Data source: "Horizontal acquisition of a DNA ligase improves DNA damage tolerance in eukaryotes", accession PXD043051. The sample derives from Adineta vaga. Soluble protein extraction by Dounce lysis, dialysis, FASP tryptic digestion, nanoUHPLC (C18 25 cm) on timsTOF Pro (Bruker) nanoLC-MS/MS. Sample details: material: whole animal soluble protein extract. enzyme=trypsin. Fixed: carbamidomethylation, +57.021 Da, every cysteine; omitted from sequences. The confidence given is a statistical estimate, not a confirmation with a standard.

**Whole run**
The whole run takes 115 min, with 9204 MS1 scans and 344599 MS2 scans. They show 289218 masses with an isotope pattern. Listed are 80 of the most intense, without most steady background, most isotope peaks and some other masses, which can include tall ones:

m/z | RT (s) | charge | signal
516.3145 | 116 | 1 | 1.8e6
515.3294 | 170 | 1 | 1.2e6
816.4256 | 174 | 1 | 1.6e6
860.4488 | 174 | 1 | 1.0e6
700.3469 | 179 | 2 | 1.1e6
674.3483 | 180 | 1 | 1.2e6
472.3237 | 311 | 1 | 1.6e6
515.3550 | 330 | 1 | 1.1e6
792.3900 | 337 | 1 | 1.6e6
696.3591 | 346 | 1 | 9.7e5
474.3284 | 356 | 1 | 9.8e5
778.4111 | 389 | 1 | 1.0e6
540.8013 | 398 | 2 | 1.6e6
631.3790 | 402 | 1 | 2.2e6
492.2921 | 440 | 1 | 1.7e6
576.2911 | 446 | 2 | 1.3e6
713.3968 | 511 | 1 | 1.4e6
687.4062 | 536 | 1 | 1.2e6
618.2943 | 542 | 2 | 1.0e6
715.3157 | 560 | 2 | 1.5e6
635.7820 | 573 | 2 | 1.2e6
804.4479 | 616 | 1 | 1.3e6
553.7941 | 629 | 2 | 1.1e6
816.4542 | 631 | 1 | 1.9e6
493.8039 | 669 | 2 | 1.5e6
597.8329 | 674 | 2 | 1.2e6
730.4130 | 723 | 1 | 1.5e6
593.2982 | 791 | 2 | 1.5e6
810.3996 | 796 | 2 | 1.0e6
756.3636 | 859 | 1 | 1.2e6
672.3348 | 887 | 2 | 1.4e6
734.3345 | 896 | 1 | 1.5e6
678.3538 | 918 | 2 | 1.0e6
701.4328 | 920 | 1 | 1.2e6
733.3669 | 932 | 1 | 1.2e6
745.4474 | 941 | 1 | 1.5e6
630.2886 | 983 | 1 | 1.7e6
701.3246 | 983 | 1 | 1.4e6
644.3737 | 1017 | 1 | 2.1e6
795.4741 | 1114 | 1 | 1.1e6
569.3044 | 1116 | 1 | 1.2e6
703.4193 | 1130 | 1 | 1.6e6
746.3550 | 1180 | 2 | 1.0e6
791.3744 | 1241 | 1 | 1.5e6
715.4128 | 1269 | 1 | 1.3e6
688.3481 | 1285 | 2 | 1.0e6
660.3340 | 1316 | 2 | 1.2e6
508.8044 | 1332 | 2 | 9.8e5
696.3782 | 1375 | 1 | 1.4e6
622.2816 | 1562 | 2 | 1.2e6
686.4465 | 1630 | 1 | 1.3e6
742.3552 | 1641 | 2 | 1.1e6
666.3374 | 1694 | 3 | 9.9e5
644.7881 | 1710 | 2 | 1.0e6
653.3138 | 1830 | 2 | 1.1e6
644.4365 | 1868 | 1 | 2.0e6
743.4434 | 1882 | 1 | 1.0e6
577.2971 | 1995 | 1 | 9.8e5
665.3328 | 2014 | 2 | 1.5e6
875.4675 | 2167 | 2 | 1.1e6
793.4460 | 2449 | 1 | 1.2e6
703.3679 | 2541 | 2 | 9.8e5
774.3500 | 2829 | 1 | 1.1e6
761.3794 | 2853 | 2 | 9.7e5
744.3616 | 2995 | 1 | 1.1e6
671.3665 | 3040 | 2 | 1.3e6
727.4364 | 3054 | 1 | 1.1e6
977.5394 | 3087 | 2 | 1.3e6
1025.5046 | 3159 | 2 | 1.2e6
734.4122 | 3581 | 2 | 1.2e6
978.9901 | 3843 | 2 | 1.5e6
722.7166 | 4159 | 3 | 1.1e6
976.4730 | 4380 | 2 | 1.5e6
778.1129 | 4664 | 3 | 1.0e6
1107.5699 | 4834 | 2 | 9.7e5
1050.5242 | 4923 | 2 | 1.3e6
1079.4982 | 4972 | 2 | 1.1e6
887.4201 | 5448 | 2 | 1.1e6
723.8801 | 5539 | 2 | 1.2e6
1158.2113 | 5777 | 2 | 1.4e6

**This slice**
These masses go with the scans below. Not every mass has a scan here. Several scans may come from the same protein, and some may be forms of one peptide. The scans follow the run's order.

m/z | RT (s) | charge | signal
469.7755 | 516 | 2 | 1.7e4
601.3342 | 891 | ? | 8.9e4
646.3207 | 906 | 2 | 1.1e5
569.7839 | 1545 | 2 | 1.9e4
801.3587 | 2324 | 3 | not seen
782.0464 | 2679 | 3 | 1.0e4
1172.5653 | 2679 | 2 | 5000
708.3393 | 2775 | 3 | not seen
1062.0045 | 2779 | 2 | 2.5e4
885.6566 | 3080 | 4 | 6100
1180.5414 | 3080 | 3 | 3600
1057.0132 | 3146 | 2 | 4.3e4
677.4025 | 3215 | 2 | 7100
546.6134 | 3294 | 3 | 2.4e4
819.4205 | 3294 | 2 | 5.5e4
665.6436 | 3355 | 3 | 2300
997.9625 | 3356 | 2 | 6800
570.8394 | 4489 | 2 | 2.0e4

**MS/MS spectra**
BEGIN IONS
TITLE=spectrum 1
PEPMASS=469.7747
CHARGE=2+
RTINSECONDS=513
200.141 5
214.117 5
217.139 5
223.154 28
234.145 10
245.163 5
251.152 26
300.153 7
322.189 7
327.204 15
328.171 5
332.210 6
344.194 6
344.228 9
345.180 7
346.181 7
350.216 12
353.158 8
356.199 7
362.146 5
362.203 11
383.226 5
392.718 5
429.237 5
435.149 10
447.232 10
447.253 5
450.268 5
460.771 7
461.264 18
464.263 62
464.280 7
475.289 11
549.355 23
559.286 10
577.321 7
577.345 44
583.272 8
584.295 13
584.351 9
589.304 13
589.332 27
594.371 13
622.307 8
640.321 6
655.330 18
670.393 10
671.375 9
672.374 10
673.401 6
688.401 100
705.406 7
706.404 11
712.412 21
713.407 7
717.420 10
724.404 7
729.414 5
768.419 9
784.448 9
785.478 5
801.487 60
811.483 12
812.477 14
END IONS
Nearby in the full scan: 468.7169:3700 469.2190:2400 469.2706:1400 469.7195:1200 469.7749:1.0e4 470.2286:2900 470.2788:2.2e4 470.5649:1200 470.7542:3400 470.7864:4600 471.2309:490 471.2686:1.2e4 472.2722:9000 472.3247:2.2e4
Peak annotations: y6 688.401 | b4 464.263 | y7 801.487 | b5 577.345 | a2 223.154 | y5 589.332 | b2 251.152 | a5 549.355 | precursor-NH3^2+ 461.264 | int IVN 327.204 | b3 350.216 | y3 362.203 | y4 475.289 | y2 234.145 | y6-H2O 670.393 | b4-NH3 447.232 | y6-NH3 671.375 | y3-NH3 345.180 | b6 705.406 | precursor-H2O^2+ 460.771 | y3-H2O 344.194 | b3-H2O 332.210
Rank 1: HIVNLQSK - firm, 99%

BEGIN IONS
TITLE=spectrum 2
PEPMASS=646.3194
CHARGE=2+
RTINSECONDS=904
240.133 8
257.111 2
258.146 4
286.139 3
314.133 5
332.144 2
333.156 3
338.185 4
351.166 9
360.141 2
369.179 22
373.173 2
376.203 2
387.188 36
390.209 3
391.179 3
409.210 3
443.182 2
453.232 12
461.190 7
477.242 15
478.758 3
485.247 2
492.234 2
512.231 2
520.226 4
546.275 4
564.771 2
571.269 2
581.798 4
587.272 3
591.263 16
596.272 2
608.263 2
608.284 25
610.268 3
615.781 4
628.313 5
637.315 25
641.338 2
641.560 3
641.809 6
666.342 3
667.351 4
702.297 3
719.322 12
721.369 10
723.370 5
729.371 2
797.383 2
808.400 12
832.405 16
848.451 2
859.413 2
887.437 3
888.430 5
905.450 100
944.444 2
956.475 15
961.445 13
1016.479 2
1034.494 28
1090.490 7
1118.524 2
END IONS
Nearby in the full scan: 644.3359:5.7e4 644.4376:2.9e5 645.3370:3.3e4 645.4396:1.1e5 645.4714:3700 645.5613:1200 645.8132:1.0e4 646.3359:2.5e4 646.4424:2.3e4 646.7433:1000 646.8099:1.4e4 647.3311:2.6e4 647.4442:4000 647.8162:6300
Peak annotations: y8 905.450 | b3 387.188 | y9 1034.494 | y5 608.284 | precursor-H2O^2+ 637.315 | b3-H2O 369.179 | y5-NH3 591.263 | y4 477.242 | y8^2+ 453.232 | y7 808.400 | y6 721.369 | b2-H2O 240.133 | int EPS 314.133 | y8-NH3 888.430 | y10^2+ 581.798 | b2 258.146 | b5^2+ 286.139 | y8-H2O 887.437 | y3 390.209 | b6-H2O 666.342 | b5 571.269 | b7-H2O 797.383 | y9-H2O 1016.479
Rank 1: EKEPSIMSTNR - firm, 99%

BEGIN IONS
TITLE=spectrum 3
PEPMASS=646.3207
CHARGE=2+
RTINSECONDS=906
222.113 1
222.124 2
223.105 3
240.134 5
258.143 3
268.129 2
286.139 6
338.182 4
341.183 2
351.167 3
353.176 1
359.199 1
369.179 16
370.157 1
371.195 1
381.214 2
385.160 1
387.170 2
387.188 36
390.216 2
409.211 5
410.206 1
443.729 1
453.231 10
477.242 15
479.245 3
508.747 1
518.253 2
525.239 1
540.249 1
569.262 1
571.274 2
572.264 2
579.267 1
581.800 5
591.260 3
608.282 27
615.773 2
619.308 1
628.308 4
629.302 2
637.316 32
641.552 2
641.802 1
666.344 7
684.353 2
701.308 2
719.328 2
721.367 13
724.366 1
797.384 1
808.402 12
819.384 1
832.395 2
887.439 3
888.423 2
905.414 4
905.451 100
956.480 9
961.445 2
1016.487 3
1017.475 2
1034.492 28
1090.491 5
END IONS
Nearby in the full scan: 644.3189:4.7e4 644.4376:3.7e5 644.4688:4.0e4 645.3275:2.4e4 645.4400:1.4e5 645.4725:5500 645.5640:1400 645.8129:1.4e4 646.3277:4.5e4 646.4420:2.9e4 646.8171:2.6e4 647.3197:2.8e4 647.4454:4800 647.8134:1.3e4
The same precursor as scan 2 and at about the same time. Shared peaks include that scan's y4, y5, y6, y7, y8, y8^2+, y9 and y10^2+.
Peak annotations: y8 905.451 | b3 387.188 | precursor-H2O^2+ 637.316 | y9 1034.492 | y5 608.282 | b3-H2O 369.179 | y4 477.242 | y6 721.367 | y7 808.402 | y8^2+ 453.231 | b6-H2O 666.344 | b5^2+ 286.139 | b2-H2O 240.134 | y10^2+ 581.800 | y9-H2O 1016.487 | y5-NH3 591.260 | y8-H2O 887.439 | b2 258.143 | b5 571.274 | y8-NH3 888.423 | b6 684.353 | y9-NH3 1017.475 | y3 390.216 | b7-H2O 797.384 | y9-H2O^2+ 508.747 | b3-NH3 370.157 | a3 359.199
Rank 1: EKEPSIMSTNR - firm, 99%

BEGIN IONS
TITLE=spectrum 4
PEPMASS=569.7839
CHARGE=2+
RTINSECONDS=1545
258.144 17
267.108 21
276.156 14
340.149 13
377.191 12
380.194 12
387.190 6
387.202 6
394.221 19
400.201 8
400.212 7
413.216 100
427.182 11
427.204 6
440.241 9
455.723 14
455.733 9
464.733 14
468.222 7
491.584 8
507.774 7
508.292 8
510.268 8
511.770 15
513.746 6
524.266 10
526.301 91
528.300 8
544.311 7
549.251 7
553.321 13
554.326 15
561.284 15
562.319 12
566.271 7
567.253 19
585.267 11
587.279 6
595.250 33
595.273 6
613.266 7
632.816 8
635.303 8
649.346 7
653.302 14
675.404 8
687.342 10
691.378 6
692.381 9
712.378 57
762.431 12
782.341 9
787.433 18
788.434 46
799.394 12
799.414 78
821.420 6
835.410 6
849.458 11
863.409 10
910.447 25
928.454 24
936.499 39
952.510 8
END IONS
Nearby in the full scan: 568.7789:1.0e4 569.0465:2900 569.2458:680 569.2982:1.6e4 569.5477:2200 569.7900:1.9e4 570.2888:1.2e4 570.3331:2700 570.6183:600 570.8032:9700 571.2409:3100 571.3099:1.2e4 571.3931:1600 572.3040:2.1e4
Peak annotations: y3 413.216 | y4 526.301 | y6 799.414 | y5 712.378 | b5-H2O 595.250 | y7-H2O 910.447 | y7 928.454 | int HE 267.108 | y2-H2O 258.144 | y2 276.156 | y7^2+ 464.733 | y7-H2O^2+ 455.723 | b3 340.149 | int IHE 380.194 | b4 427.182 | a5 585.267 | int SWIH 524.266 | b7 863.409 | y4-H2O 508.292 | y6^2+ 400.212 | int WIHE 566.271 | b5 613.266 | a7 835.410 | int SWI 387.202
Rank 1: [Glu->pyro-Glu]-EVESWIHEK - fair, 75%

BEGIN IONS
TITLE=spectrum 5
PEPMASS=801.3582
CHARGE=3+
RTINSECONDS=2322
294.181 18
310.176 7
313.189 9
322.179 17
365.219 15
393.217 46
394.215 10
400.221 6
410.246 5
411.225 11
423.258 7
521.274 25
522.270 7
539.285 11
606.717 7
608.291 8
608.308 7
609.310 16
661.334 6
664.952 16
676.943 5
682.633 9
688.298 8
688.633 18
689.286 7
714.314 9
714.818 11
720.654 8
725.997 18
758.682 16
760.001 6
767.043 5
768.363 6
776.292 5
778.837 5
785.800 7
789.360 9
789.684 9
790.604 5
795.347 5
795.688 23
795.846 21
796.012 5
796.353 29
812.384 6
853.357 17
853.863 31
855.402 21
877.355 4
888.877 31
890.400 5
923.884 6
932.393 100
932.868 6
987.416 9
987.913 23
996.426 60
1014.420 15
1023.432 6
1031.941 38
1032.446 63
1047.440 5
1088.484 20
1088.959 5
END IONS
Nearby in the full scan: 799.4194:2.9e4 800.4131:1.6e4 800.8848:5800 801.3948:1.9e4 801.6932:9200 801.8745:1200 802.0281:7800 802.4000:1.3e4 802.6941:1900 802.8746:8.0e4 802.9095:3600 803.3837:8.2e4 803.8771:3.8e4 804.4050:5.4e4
Peak annotations: y16^2+ 932.393 | y18^2+ M+1 1032.446 | y17^2+ 996.426 | b4-H2O 393.217 | y18^2+ 1031.941 | y15^2+ 888.877 | y14^2+ M+1 853.863 | y13^2+ M+1 796.353 | b5-H2O 521.274 | y17-NH3^2+ 987.913 | precursor-NH3^3+ 795.688 | y13^2+ 795.846 | y7 855.402 | y19^2+ 1088.484 | y18^3+ M+1 688.633 | b3-H2O 322.179 | y14^2+ 853.357 | y12^2+ M+1 714.818 | b5 539.285 | b4 411.225 | int IAQ 313.189 | y12^2+ 714.314 | y17-H2O^2+ 987.416 | y18^3+ 688.298 | y2 310.176 | b6-H2O 608.308 | y3 423.258 | int IAQS 400.221 | y18-NH3^2+ 1023.432 | y6 768.363 | b8 812.384 | y16-NH3^2+ 923.884 | precursor-H2O^3+ 795.347
Rank 1: EPIAQSADYGRDEDSCNALYK - firm, 99%

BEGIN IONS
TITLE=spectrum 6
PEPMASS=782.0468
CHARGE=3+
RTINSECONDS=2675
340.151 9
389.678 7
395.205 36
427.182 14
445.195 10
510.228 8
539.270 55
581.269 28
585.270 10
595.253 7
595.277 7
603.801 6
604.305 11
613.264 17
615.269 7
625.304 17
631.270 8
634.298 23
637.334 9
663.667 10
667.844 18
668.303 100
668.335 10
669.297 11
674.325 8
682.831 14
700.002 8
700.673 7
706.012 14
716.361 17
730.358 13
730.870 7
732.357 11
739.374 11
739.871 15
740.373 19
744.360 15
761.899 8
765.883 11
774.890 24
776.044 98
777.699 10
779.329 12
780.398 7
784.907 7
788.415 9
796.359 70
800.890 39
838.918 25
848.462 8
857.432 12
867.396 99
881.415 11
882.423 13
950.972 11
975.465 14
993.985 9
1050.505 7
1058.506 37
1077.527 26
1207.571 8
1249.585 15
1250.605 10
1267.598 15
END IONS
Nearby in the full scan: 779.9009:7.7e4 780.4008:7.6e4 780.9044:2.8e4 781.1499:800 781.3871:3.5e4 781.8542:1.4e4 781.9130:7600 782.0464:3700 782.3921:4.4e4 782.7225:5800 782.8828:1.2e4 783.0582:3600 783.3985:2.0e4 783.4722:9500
Peak annotations: y6 668.303 | y8 867.396 | precursor-H2O^3+ 776.044 | y7 796.359 | y10^2+ 539.270 | y14^2+ 800.890 | y18^2+ 1058.506 | y3 395.205 | y5 581.269 | y10 1077.527 | b14^2+ 838.918 | b13^2+ 774.890 | b10^2+ 634.298 | b12^2+ M+2 740.373 | y12^2+ 667.844 | b10-H2O^2+ 625.304 | b5-H2O 613.264 | a6 716.361 | b12^2+ M+1 739.871 | b10-H2O 1249.585 | b6 744.360 | b10 1267.598 | b17^2+ 975.465 | b4-H2O 427.182 | y18^3+ 706.012 | b11^2+ 682.831 | b12-H2O^2+ 730.358 | b15^2+ 882.423 | y15^2+ 857.432 | y7-NH3 779.329 | b12^2+ 739.374 | b7 881.415 | b13-H2O^2+ 765.883 | y13^2+ 732.357 | b4 445.195 | b3-H2O 340.151 | y17^2+ 993.985 | b5 631.270 | y4 510.228 | b11-NH3^2+ 674.325 | b12-NH3^2+ 730.870 | y7-H2O^2+ 389.678 | y11-NH3^2+ 595.277 | y11^2+ 603.801
Rank 1: EVESWIHEKEPIAQSADYGR - firm, 99%

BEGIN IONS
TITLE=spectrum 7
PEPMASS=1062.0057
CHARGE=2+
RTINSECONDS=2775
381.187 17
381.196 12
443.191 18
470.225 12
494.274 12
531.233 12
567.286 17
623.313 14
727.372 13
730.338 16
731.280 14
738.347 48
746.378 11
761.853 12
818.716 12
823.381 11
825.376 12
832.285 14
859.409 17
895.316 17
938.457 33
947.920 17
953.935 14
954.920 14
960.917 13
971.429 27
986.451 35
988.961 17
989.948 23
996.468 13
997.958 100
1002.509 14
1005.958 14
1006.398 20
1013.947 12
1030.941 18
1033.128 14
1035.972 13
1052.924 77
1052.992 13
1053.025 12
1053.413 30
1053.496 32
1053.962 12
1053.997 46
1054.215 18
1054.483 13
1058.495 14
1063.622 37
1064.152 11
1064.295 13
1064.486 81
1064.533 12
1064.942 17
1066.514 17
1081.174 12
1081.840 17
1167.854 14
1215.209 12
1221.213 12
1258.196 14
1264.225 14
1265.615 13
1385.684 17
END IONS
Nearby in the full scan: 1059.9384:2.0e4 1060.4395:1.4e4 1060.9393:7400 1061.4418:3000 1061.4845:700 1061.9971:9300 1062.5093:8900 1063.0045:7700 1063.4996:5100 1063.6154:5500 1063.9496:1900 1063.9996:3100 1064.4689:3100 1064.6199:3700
Peak annotations: y17^2+ 997.958 | b6 738.347 | precursor-NH3^2+ M+1 1053.997 | y8 986.451 | b8 938.457 | precursor-NH3^2+ 1053.496 | b3 381.187 | y12 1385.684 | y5 567.286 | b17^2+ 988.961 | b9 1066.514 | y6 730.338 | b5 623.313 | precursor-H2O^2+ 1052.992 | b11 1265.615 | b4 494.274 | b7 825.376
Rank 1: KHDLEDSLQAQQYFSDAK - firm, 99%

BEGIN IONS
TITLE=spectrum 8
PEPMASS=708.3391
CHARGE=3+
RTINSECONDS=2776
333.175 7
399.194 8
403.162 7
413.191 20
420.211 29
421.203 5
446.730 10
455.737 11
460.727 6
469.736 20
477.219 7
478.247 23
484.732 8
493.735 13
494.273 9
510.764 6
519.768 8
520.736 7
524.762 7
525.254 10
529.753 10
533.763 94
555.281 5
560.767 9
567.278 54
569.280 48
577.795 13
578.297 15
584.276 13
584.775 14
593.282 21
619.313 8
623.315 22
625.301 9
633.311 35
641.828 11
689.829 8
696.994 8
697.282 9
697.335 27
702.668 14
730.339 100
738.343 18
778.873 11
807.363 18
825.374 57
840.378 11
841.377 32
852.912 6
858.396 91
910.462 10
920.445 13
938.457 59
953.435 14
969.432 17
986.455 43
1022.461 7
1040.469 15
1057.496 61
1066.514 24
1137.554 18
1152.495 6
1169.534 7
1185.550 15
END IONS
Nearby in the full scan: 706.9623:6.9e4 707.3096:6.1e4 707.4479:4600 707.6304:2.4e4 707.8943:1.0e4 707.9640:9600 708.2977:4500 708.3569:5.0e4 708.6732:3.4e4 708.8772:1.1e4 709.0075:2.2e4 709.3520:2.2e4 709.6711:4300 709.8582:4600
The same neutral mass as scan 7, at another charge and at about the same time. Recurring here: that scan's b5, b6, b7, b8, b9, y5, y6 and y8.
Peak annotations: y6 730.339 | b9^2+ 533.763 | y7 858.396 | y9 1057.496 | b8 938.457 | b7 825.374 | y5 567.278 | b10^2+ 569.280 | y8 986.455 | b11^2+ 633.311 | y7-NH3 841.377 | y4 420.211 | b12^2+ 697.335 | b9 1066.514 | b5 623.315 | y10^2+ 593.282 | b7^2+ 413.191 | b8^2+ 469.736 | b6 738.343 | b10 1137.554 | b7-H2O 807.363 | y8-NH3 969.432 | y9-NH3 1040.469 | y10 1185.550 | b16^2+ 953.435 | y10-NH3^2+ 584.775 | precursor-NH3^3+ 702.668 | b8-H2O 920.445 | y10-H2O^2+ 584.276 | y8^2+ 493.735 | b13^2+ 778.873 | b9-NH3^2+ 525.254 | a8 910.462 | b4 494.273 | b10-NH3^2+ 560.767 | y8-H2O^2+ 484.732 | y3 333.175 | y9-NH3^2+ 520.736 | b9-H2O^2+ 524.762 | b8-H2O^2+ 460.727
Rank 1: KHDLEDSLQAQQYFSDAK - firm, 99%

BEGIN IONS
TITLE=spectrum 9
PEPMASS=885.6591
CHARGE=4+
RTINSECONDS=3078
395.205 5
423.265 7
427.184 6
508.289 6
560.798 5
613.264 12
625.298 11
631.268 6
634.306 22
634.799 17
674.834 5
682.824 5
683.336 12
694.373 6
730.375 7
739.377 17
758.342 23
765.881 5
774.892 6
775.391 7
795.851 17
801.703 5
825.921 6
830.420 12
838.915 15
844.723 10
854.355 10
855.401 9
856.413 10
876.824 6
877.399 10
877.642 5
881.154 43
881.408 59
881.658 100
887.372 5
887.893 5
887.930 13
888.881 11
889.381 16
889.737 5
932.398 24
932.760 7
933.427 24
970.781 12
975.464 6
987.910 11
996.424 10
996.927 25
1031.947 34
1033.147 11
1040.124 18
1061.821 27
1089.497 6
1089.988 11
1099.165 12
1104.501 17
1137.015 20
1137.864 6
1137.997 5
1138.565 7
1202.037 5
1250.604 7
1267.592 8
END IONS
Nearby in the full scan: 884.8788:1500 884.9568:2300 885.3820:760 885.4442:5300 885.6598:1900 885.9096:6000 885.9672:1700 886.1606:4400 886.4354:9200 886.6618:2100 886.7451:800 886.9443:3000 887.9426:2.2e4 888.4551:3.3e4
Relative to scan 5, the neutral mass is about 1137.55 Da heavier. Recurring here: that scan's y3, y7, y13^2+, y15^2+, y16^2+, y17^2+ and y18^2+.
Peak annotations: b7 881.408 | precursor-H2O^4+ 881.154 | y18^2+ 1031.947 | y16^2+ 932.398 | y20^3+ 758.342 | b10^2+ 634.306 | y20^2+ 1137.015 | y28^3+ 1104.501 | b12^2+ 739.377 | y13^2+ 795.851 | y15^2+ M+1 889.381 | b14^2+ 838.915 | b5-H2O 613.264 | b14-NH3^2+ 830.420 | b10-H2O^2+ 625.298 | y17-NH3^2+ 987.910 | y15^2+ 888.881 | y17^2+ 996.424 | y7 855.401 | b10 1267.592 | y3 423.265 | b13^2+ M+1 775.391 | y24^3+ 932.760 | b12-H2O^2+ 730.375 | b9 1138.565 | int IHEK 508.289 | b13^2+ 774.892 | b5 631.268 | b4-H2O 427.184 | b17^2+ 975.464 | b11^2+ 682.824 | int HEK 395.205 | b13-H2O^2+ 765.881
Rank 1: EVESWIHEKEPIAQSADYGRDEDSCNALYK - good, 90%

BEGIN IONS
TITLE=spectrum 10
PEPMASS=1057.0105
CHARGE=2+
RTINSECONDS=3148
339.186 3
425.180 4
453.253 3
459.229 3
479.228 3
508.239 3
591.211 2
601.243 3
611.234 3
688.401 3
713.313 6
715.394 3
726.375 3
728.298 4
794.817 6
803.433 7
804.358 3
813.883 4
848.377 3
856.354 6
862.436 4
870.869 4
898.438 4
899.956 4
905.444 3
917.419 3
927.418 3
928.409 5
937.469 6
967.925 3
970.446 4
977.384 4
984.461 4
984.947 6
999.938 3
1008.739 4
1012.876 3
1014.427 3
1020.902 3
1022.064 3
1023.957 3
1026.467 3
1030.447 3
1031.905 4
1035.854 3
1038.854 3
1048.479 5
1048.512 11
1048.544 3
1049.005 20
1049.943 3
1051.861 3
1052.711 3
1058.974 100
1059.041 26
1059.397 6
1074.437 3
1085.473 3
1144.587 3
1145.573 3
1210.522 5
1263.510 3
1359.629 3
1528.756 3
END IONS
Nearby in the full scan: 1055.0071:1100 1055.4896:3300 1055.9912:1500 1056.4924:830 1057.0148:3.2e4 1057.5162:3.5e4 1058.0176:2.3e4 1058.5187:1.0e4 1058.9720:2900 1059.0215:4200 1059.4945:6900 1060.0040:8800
Peak annotations: precursor-NH3^2+ M+1 1049.005 | precursor-NH3^2+ 1048.512 | y7 803.433 | b7 856.354 | b12^2+ 713.313 | b15^2+ 870.869 | b6 728.298 | y6 688.401 | b16^2+ 927.418 | b9 1026.467 | y10 1144.587
Rank 1: DAEHFQQIGHFDSNNILK - good, 90%

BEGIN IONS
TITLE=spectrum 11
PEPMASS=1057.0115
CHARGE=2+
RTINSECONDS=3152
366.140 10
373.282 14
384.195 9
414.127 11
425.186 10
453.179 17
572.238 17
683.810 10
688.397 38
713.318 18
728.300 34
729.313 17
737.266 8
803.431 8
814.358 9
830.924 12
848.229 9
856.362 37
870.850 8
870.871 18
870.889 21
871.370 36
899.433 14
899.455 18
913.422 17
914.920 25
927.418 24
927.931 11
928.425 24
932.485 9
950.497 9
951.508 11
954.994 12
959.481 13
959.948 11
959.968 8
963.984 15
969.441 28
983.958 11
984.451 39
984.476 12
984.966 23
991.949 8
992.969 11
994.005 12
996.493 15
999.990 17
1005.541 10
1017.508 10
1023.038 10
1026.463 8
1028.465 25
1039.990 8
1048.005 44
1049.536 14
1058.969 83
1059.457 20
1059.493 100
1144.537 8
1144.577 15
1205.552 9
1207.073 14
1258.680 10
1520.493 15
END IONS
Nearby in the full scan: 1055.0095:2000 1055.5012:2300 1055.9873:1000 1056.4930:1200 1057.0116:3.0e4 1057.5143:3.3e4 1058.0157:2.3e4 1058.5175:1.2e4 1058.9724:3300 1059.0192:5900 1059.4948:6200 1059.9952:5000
The same precursor as scan 10 and at about the same time. The peaks in common include that scan's b7, b9, b12^2+, b15^2+, b16^2+, y6, y7 and y10.
Peak annotations: precursor-H2O^2+ 1048.005 | y6 688.397 | b7 856.362 | b15^2+ M+1 871.370 | b6 728.300 | b8 969.441 | b16^2+ 927.418 | b12^2+ 713.318 | y15^2+ 899.455 | b15^2+ 870.871 | b4 453.179 | y10 1144.577 | y16^2+ 963.984 | y3 373.282 | y14^2+ 830.924 | b17^2+ 983.958 | y8-H2O 932.485 | y8 950.497 | y7 803.431 | b9 1026.463
Rank 1: DAEHFQQIGHFDSNNILK - firm, 99%

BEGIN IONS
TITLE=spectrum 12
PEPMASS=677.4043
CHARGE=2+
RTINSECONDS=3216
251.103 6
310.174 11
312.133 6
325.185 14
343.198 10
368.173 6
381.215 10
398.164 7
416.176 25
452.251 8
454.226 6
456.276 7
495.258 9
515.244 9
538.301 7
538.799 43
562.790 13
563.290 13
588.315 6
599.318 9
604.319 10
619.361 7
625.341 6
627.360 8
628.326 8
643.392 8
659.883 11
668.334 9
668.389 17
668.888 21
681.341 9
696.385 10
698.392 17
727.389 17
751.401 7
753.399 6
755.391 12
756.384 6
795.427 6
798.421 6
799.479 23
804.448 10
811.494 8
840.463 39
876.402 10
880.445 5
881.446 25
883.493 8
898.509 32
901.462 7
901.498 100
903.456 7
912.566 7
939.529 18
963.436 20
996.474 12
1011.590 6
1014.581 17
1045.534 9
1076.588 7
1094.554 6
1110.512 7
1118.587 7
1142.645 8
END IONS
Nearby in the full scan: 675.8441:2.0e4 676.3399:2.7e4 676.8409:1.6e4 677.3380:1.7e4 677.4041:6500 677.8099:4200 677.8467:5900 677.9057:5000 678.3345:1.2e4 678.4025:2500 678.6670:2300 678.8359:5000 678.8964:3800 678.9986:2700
Peak annotations: y7 799.479 | precursor-NH3^2+ 668.888 | precursor-H2O^2+ 668.389 | y5 643.392 | b5-NH3 538.301 | y8 912.566 | b3-NH3 312.133
Rank 1: GRDLIGVQNLLR - fair, 70%

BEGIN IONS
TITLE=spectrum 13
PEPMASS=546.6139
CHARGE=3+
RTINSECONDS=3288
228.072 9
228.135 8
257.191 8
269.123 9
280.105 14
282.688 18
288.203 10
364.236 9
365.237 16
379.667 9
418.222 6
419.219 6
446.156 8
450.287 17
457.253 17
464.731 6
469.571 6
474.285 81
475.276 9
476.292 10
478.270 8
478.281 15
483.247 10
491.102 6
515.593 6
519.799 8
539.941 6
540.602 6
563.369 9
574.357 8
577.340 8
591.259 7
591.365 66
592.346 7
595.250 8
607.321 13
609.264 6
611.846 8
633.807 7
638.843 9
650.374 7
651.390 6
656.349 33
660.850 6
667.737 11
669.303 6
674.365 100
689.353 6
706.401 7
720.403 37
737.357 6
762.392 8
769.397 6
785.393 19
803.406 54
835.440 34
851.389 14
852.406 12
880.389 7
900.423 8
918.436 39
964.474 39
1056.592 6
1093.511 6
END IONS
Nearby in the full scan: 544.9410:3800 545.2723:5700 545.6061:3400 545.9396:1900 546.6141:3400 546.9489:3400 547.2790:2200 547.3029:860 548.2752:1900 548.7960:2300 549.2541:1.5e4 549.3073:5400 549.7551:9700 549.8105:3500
Peak annotations: y5 674.365 | y3 474.285 | b5 591.365 | y6 803.406 | b8 964.474 | y7 918.436 | b6 720.403 | b7 835.440 | y5-H2O 656.349 | y6-H2O 785.393 | a4 450.287 | y3-NH3 457.253 | b4 478.281 | y2 288.203 | b3 364.236 | a5 563.369 | y7-H2O 900.423 | int NI 228.135 | b7^2+ 418.222 | b9 1093.511
Rank 1: LLHNIEDEEAWIR - firm, 99%

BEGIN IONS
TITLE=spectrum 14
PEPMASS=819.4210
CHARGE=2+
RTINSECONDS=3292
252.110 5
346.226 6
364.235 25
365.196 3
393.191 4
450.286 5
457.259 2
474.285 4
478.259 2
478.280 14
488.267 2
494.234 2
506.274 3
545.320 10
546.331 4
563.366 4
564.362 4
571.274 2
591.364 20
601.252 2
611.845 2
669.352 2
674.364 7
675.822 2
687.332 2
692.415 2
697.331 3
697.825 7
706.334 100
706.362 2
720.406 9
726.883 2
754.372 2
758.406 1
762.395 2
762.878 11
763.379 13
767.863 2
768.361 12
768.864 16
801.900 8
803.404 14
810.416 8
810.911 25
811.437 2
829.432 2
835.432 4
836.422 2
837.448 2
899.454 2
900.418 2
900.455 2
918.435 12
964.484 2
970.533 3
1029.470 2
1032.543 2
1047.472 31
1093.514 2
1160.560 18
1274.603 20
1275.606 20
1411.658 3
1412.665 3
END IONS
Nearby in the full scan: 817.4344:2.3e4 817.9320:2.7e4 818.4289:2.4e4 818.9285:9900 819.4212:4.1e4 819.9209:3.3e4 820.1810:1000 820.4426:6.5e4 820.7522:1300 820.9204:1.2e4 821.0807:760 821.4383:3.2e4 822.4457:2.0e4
Same neutral mass as scan 13, in a different charge state and at about the same time. Recurring here: scan 13's b6, b7, b8, b9, y3, y5, y6 and y7.
Peak annotations: y11^2+ 706.334 | y8 1047.472 | precursor-NH3^2+ 810.911 | b3 364.235 | b5 591.364 | y10 M+1 1275.606 | y10 1274.603 | y9 1160.560 | y6 803.404 | b4 478.280 | y12^2+ M+1 763.379 | y7 918.435 | y12^2+ 762.878 | y4 545.320 | b6 720.406 | precursor-H2O^2+ 810.416 | y5 674.364 | y11-NH3^2+ 697.825 | b3-H2O 346.226 | a4 450.286 | int HN 252.110 | a5 563.366 | b7 835.432 | y3 474.285 | int LHN 365.196 | y11 M+1 1412.665 | y11-H2O^2+ 697.331 | y11 1411.658 | y3-NH3 457.259 | y7-H2O 900.418 | y12-NH3^2+ 754.372 | b8 964.484 | b9 1093.514 | b11^2+ 675.822 | int HNIE 494.234 | y8-H2O 1029.470 | a6 692.415
Rank 1: LLHNIEDEEAWIR - firm, 99%

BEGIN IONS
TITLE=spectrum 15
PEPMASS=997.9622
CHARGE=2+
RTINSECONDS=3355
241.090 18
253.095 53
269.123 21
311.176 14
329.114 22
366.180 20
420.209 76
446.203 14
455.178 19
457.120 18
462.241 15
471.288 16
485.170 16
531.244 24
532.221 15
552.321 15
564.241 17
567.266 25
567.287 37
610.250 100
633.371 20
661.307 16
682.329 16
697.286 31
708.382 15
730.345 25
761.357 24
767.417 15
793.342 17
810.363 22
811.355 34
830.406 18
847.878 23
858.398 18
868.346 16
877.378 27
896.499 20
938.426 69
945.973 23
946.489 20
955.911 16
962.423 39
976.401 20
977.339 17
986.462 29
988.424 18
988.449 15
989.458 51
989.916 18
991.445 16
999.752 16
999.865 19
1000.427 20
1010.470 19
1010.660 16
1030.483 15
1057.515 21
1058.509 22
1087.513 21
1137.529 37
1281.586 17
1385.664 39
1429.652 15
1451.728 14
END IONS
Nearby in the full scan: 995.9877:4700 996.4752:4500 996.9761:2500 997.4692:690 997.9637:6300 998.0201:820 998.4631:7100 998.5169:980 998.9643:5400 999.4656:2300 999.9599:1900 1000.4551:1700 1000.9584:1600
Against scan 8, this peptide measures about 128.09 Da lighter. Recurring here: scan 8's y4, y5, y6, y7, y8 and y9. Shifted by that mass: scan 8's b4 to 366.180 (b3 here), b6 to 610.250 (b5 here), b7 to 697.286 (b6 here), b8 to 810.363 (b7 here), b9 to 938.426 (b8 here).
Peak annotations: b5 610.250 | y4 420.209 | b8 938.426 | b2 253.095 | precursor-NH3^2+ 989.458 | y12 1385.664 | b10 1137.529 | y5 567.287 | b6 697.286 | y8 986.462 | y6 730.345 | b7 810.363 | y9 1057.515 | b3 366.180 | y7 858.398 | y11-NH3 1281.586 | b9-H2O 991.445
Rank 1: HDLEDSLQAQQYFSDAK - firm, 99%

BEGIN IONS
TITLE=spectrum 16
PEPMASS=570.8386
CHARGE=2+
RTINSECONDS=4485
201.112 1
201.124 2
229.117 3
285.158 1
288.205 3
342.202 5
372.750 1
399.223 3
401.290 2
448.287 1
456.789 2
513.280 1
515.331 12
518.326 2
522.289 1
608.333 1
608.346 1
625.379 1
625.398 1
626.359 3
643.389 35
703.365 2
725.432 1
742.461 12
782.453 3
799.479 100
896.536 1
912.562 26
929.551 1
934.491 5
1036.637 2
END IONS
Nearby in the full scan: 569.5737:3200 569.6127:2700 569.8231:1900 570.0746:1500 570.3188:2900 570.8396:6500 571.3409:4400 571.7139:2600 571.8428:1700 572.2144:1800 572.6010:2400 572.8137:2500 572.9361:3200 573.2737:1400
Peak annotations: y7 799.479 | y5 643.389 | y8 912.562 | y4 515.331 | y6 742.461 | b3 342.202 | y7-NH3 782.453 | b2 229.117 | b6 626.359 | b4 399.223 | y2 288.205 | y8^2+ 456.789 | a2 201.124 | y3 401.290 | int GVQ 285.158 | b6-H2O 608.346 | y6-NH3 725.432
Rank 1: DLIGVQNLLR - firm, 99%

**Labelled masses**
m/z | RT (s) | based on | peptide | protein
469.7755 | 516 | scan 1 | HIVNLQSK | Spectrin alpha chain (A0A813WB21)
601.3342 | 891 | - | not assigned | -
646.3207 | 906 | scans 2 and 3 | EKEPSIMSTNR | Spectrin alpha chain (A0A813WB21)
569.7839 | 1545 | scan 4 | [Glu->pyro-Glu]-EVESWIHEK (uncertain) | Spectrin alpha chain (A0A813WB21), if the peptide is right
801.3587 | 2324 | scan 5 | EPIAQSADYGRDEDSCNALYK | Spectrin alpha chain (A0A813WB21)
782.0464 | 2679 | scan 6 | EVESWIHEKEPIAQSADYGR | Spectrin alpha chain (A0A813WB21)
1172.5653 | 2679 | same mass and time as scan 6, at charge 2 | EVESWIHEKEPIAQSADYGR | Spectrin alpha chain (A0A813WB21)
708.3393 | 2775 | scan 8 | KHDLEDSLQAQQYFSDAK | Spectrin alpha chain (A0A813WB21)
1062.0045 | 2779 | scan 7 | KHDLEDSLQAQQYFSDAK | Spectrin alpha chain (A0A813WB21)
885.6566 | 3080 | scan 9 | EVESWIHEKEPIAQSADYGRDEDSCNALYK | Spectrin alpha chain (A0A813WB21)
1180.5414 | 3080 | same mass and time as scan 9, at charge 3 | EVESWIHEKEPIAQSADYGRDEDSCNALYK | Spectrin alpha chain (A0A813WB21)
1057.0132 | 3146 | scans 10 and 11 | DAEHFQQIGHFDSNNILK | Spectrin alpha chain (A0A813WB21)
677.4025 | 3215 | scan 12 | GRDLIGVQNLLR (uncertain) | Spectrin alpha chain (A0A813WB21), if the peptide is right
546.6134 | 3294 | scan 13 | LLHNIEDEEAWIR | Spectrin alpha chain (A0A813WB21)
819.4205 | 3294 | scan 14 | LLHNIEDEEAWIR | Spectrin alpha chain (A0A813WB21)
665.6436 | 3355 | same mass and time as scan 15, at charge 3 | HDLEDSLQAQQYFSDAK | Spectrin alpha chain (A0A813WB21)
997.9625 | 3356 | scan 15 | HDLEDSLQAQQYFSDAK | Spectrin alpha chain (A0A813WB21)
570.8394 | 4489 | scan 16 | DLIGVQNLLR | Spectrin alpha chain (A0A813WB21)

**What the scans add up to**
- Scans 1, 2, 3, 5, 6, 7, 8, 9, 10, 11, 13, 14, 15 and 16: 10 peptides of Spectrin alpha chain (EDS130_LOCUS7387, A0A813WB21, Adineta ricciae). These scans cover residues 646-663, 695-718, 721-730, 770-777 and 789-836 of its 2350 residues. Scans 4 and 12 may belong here too.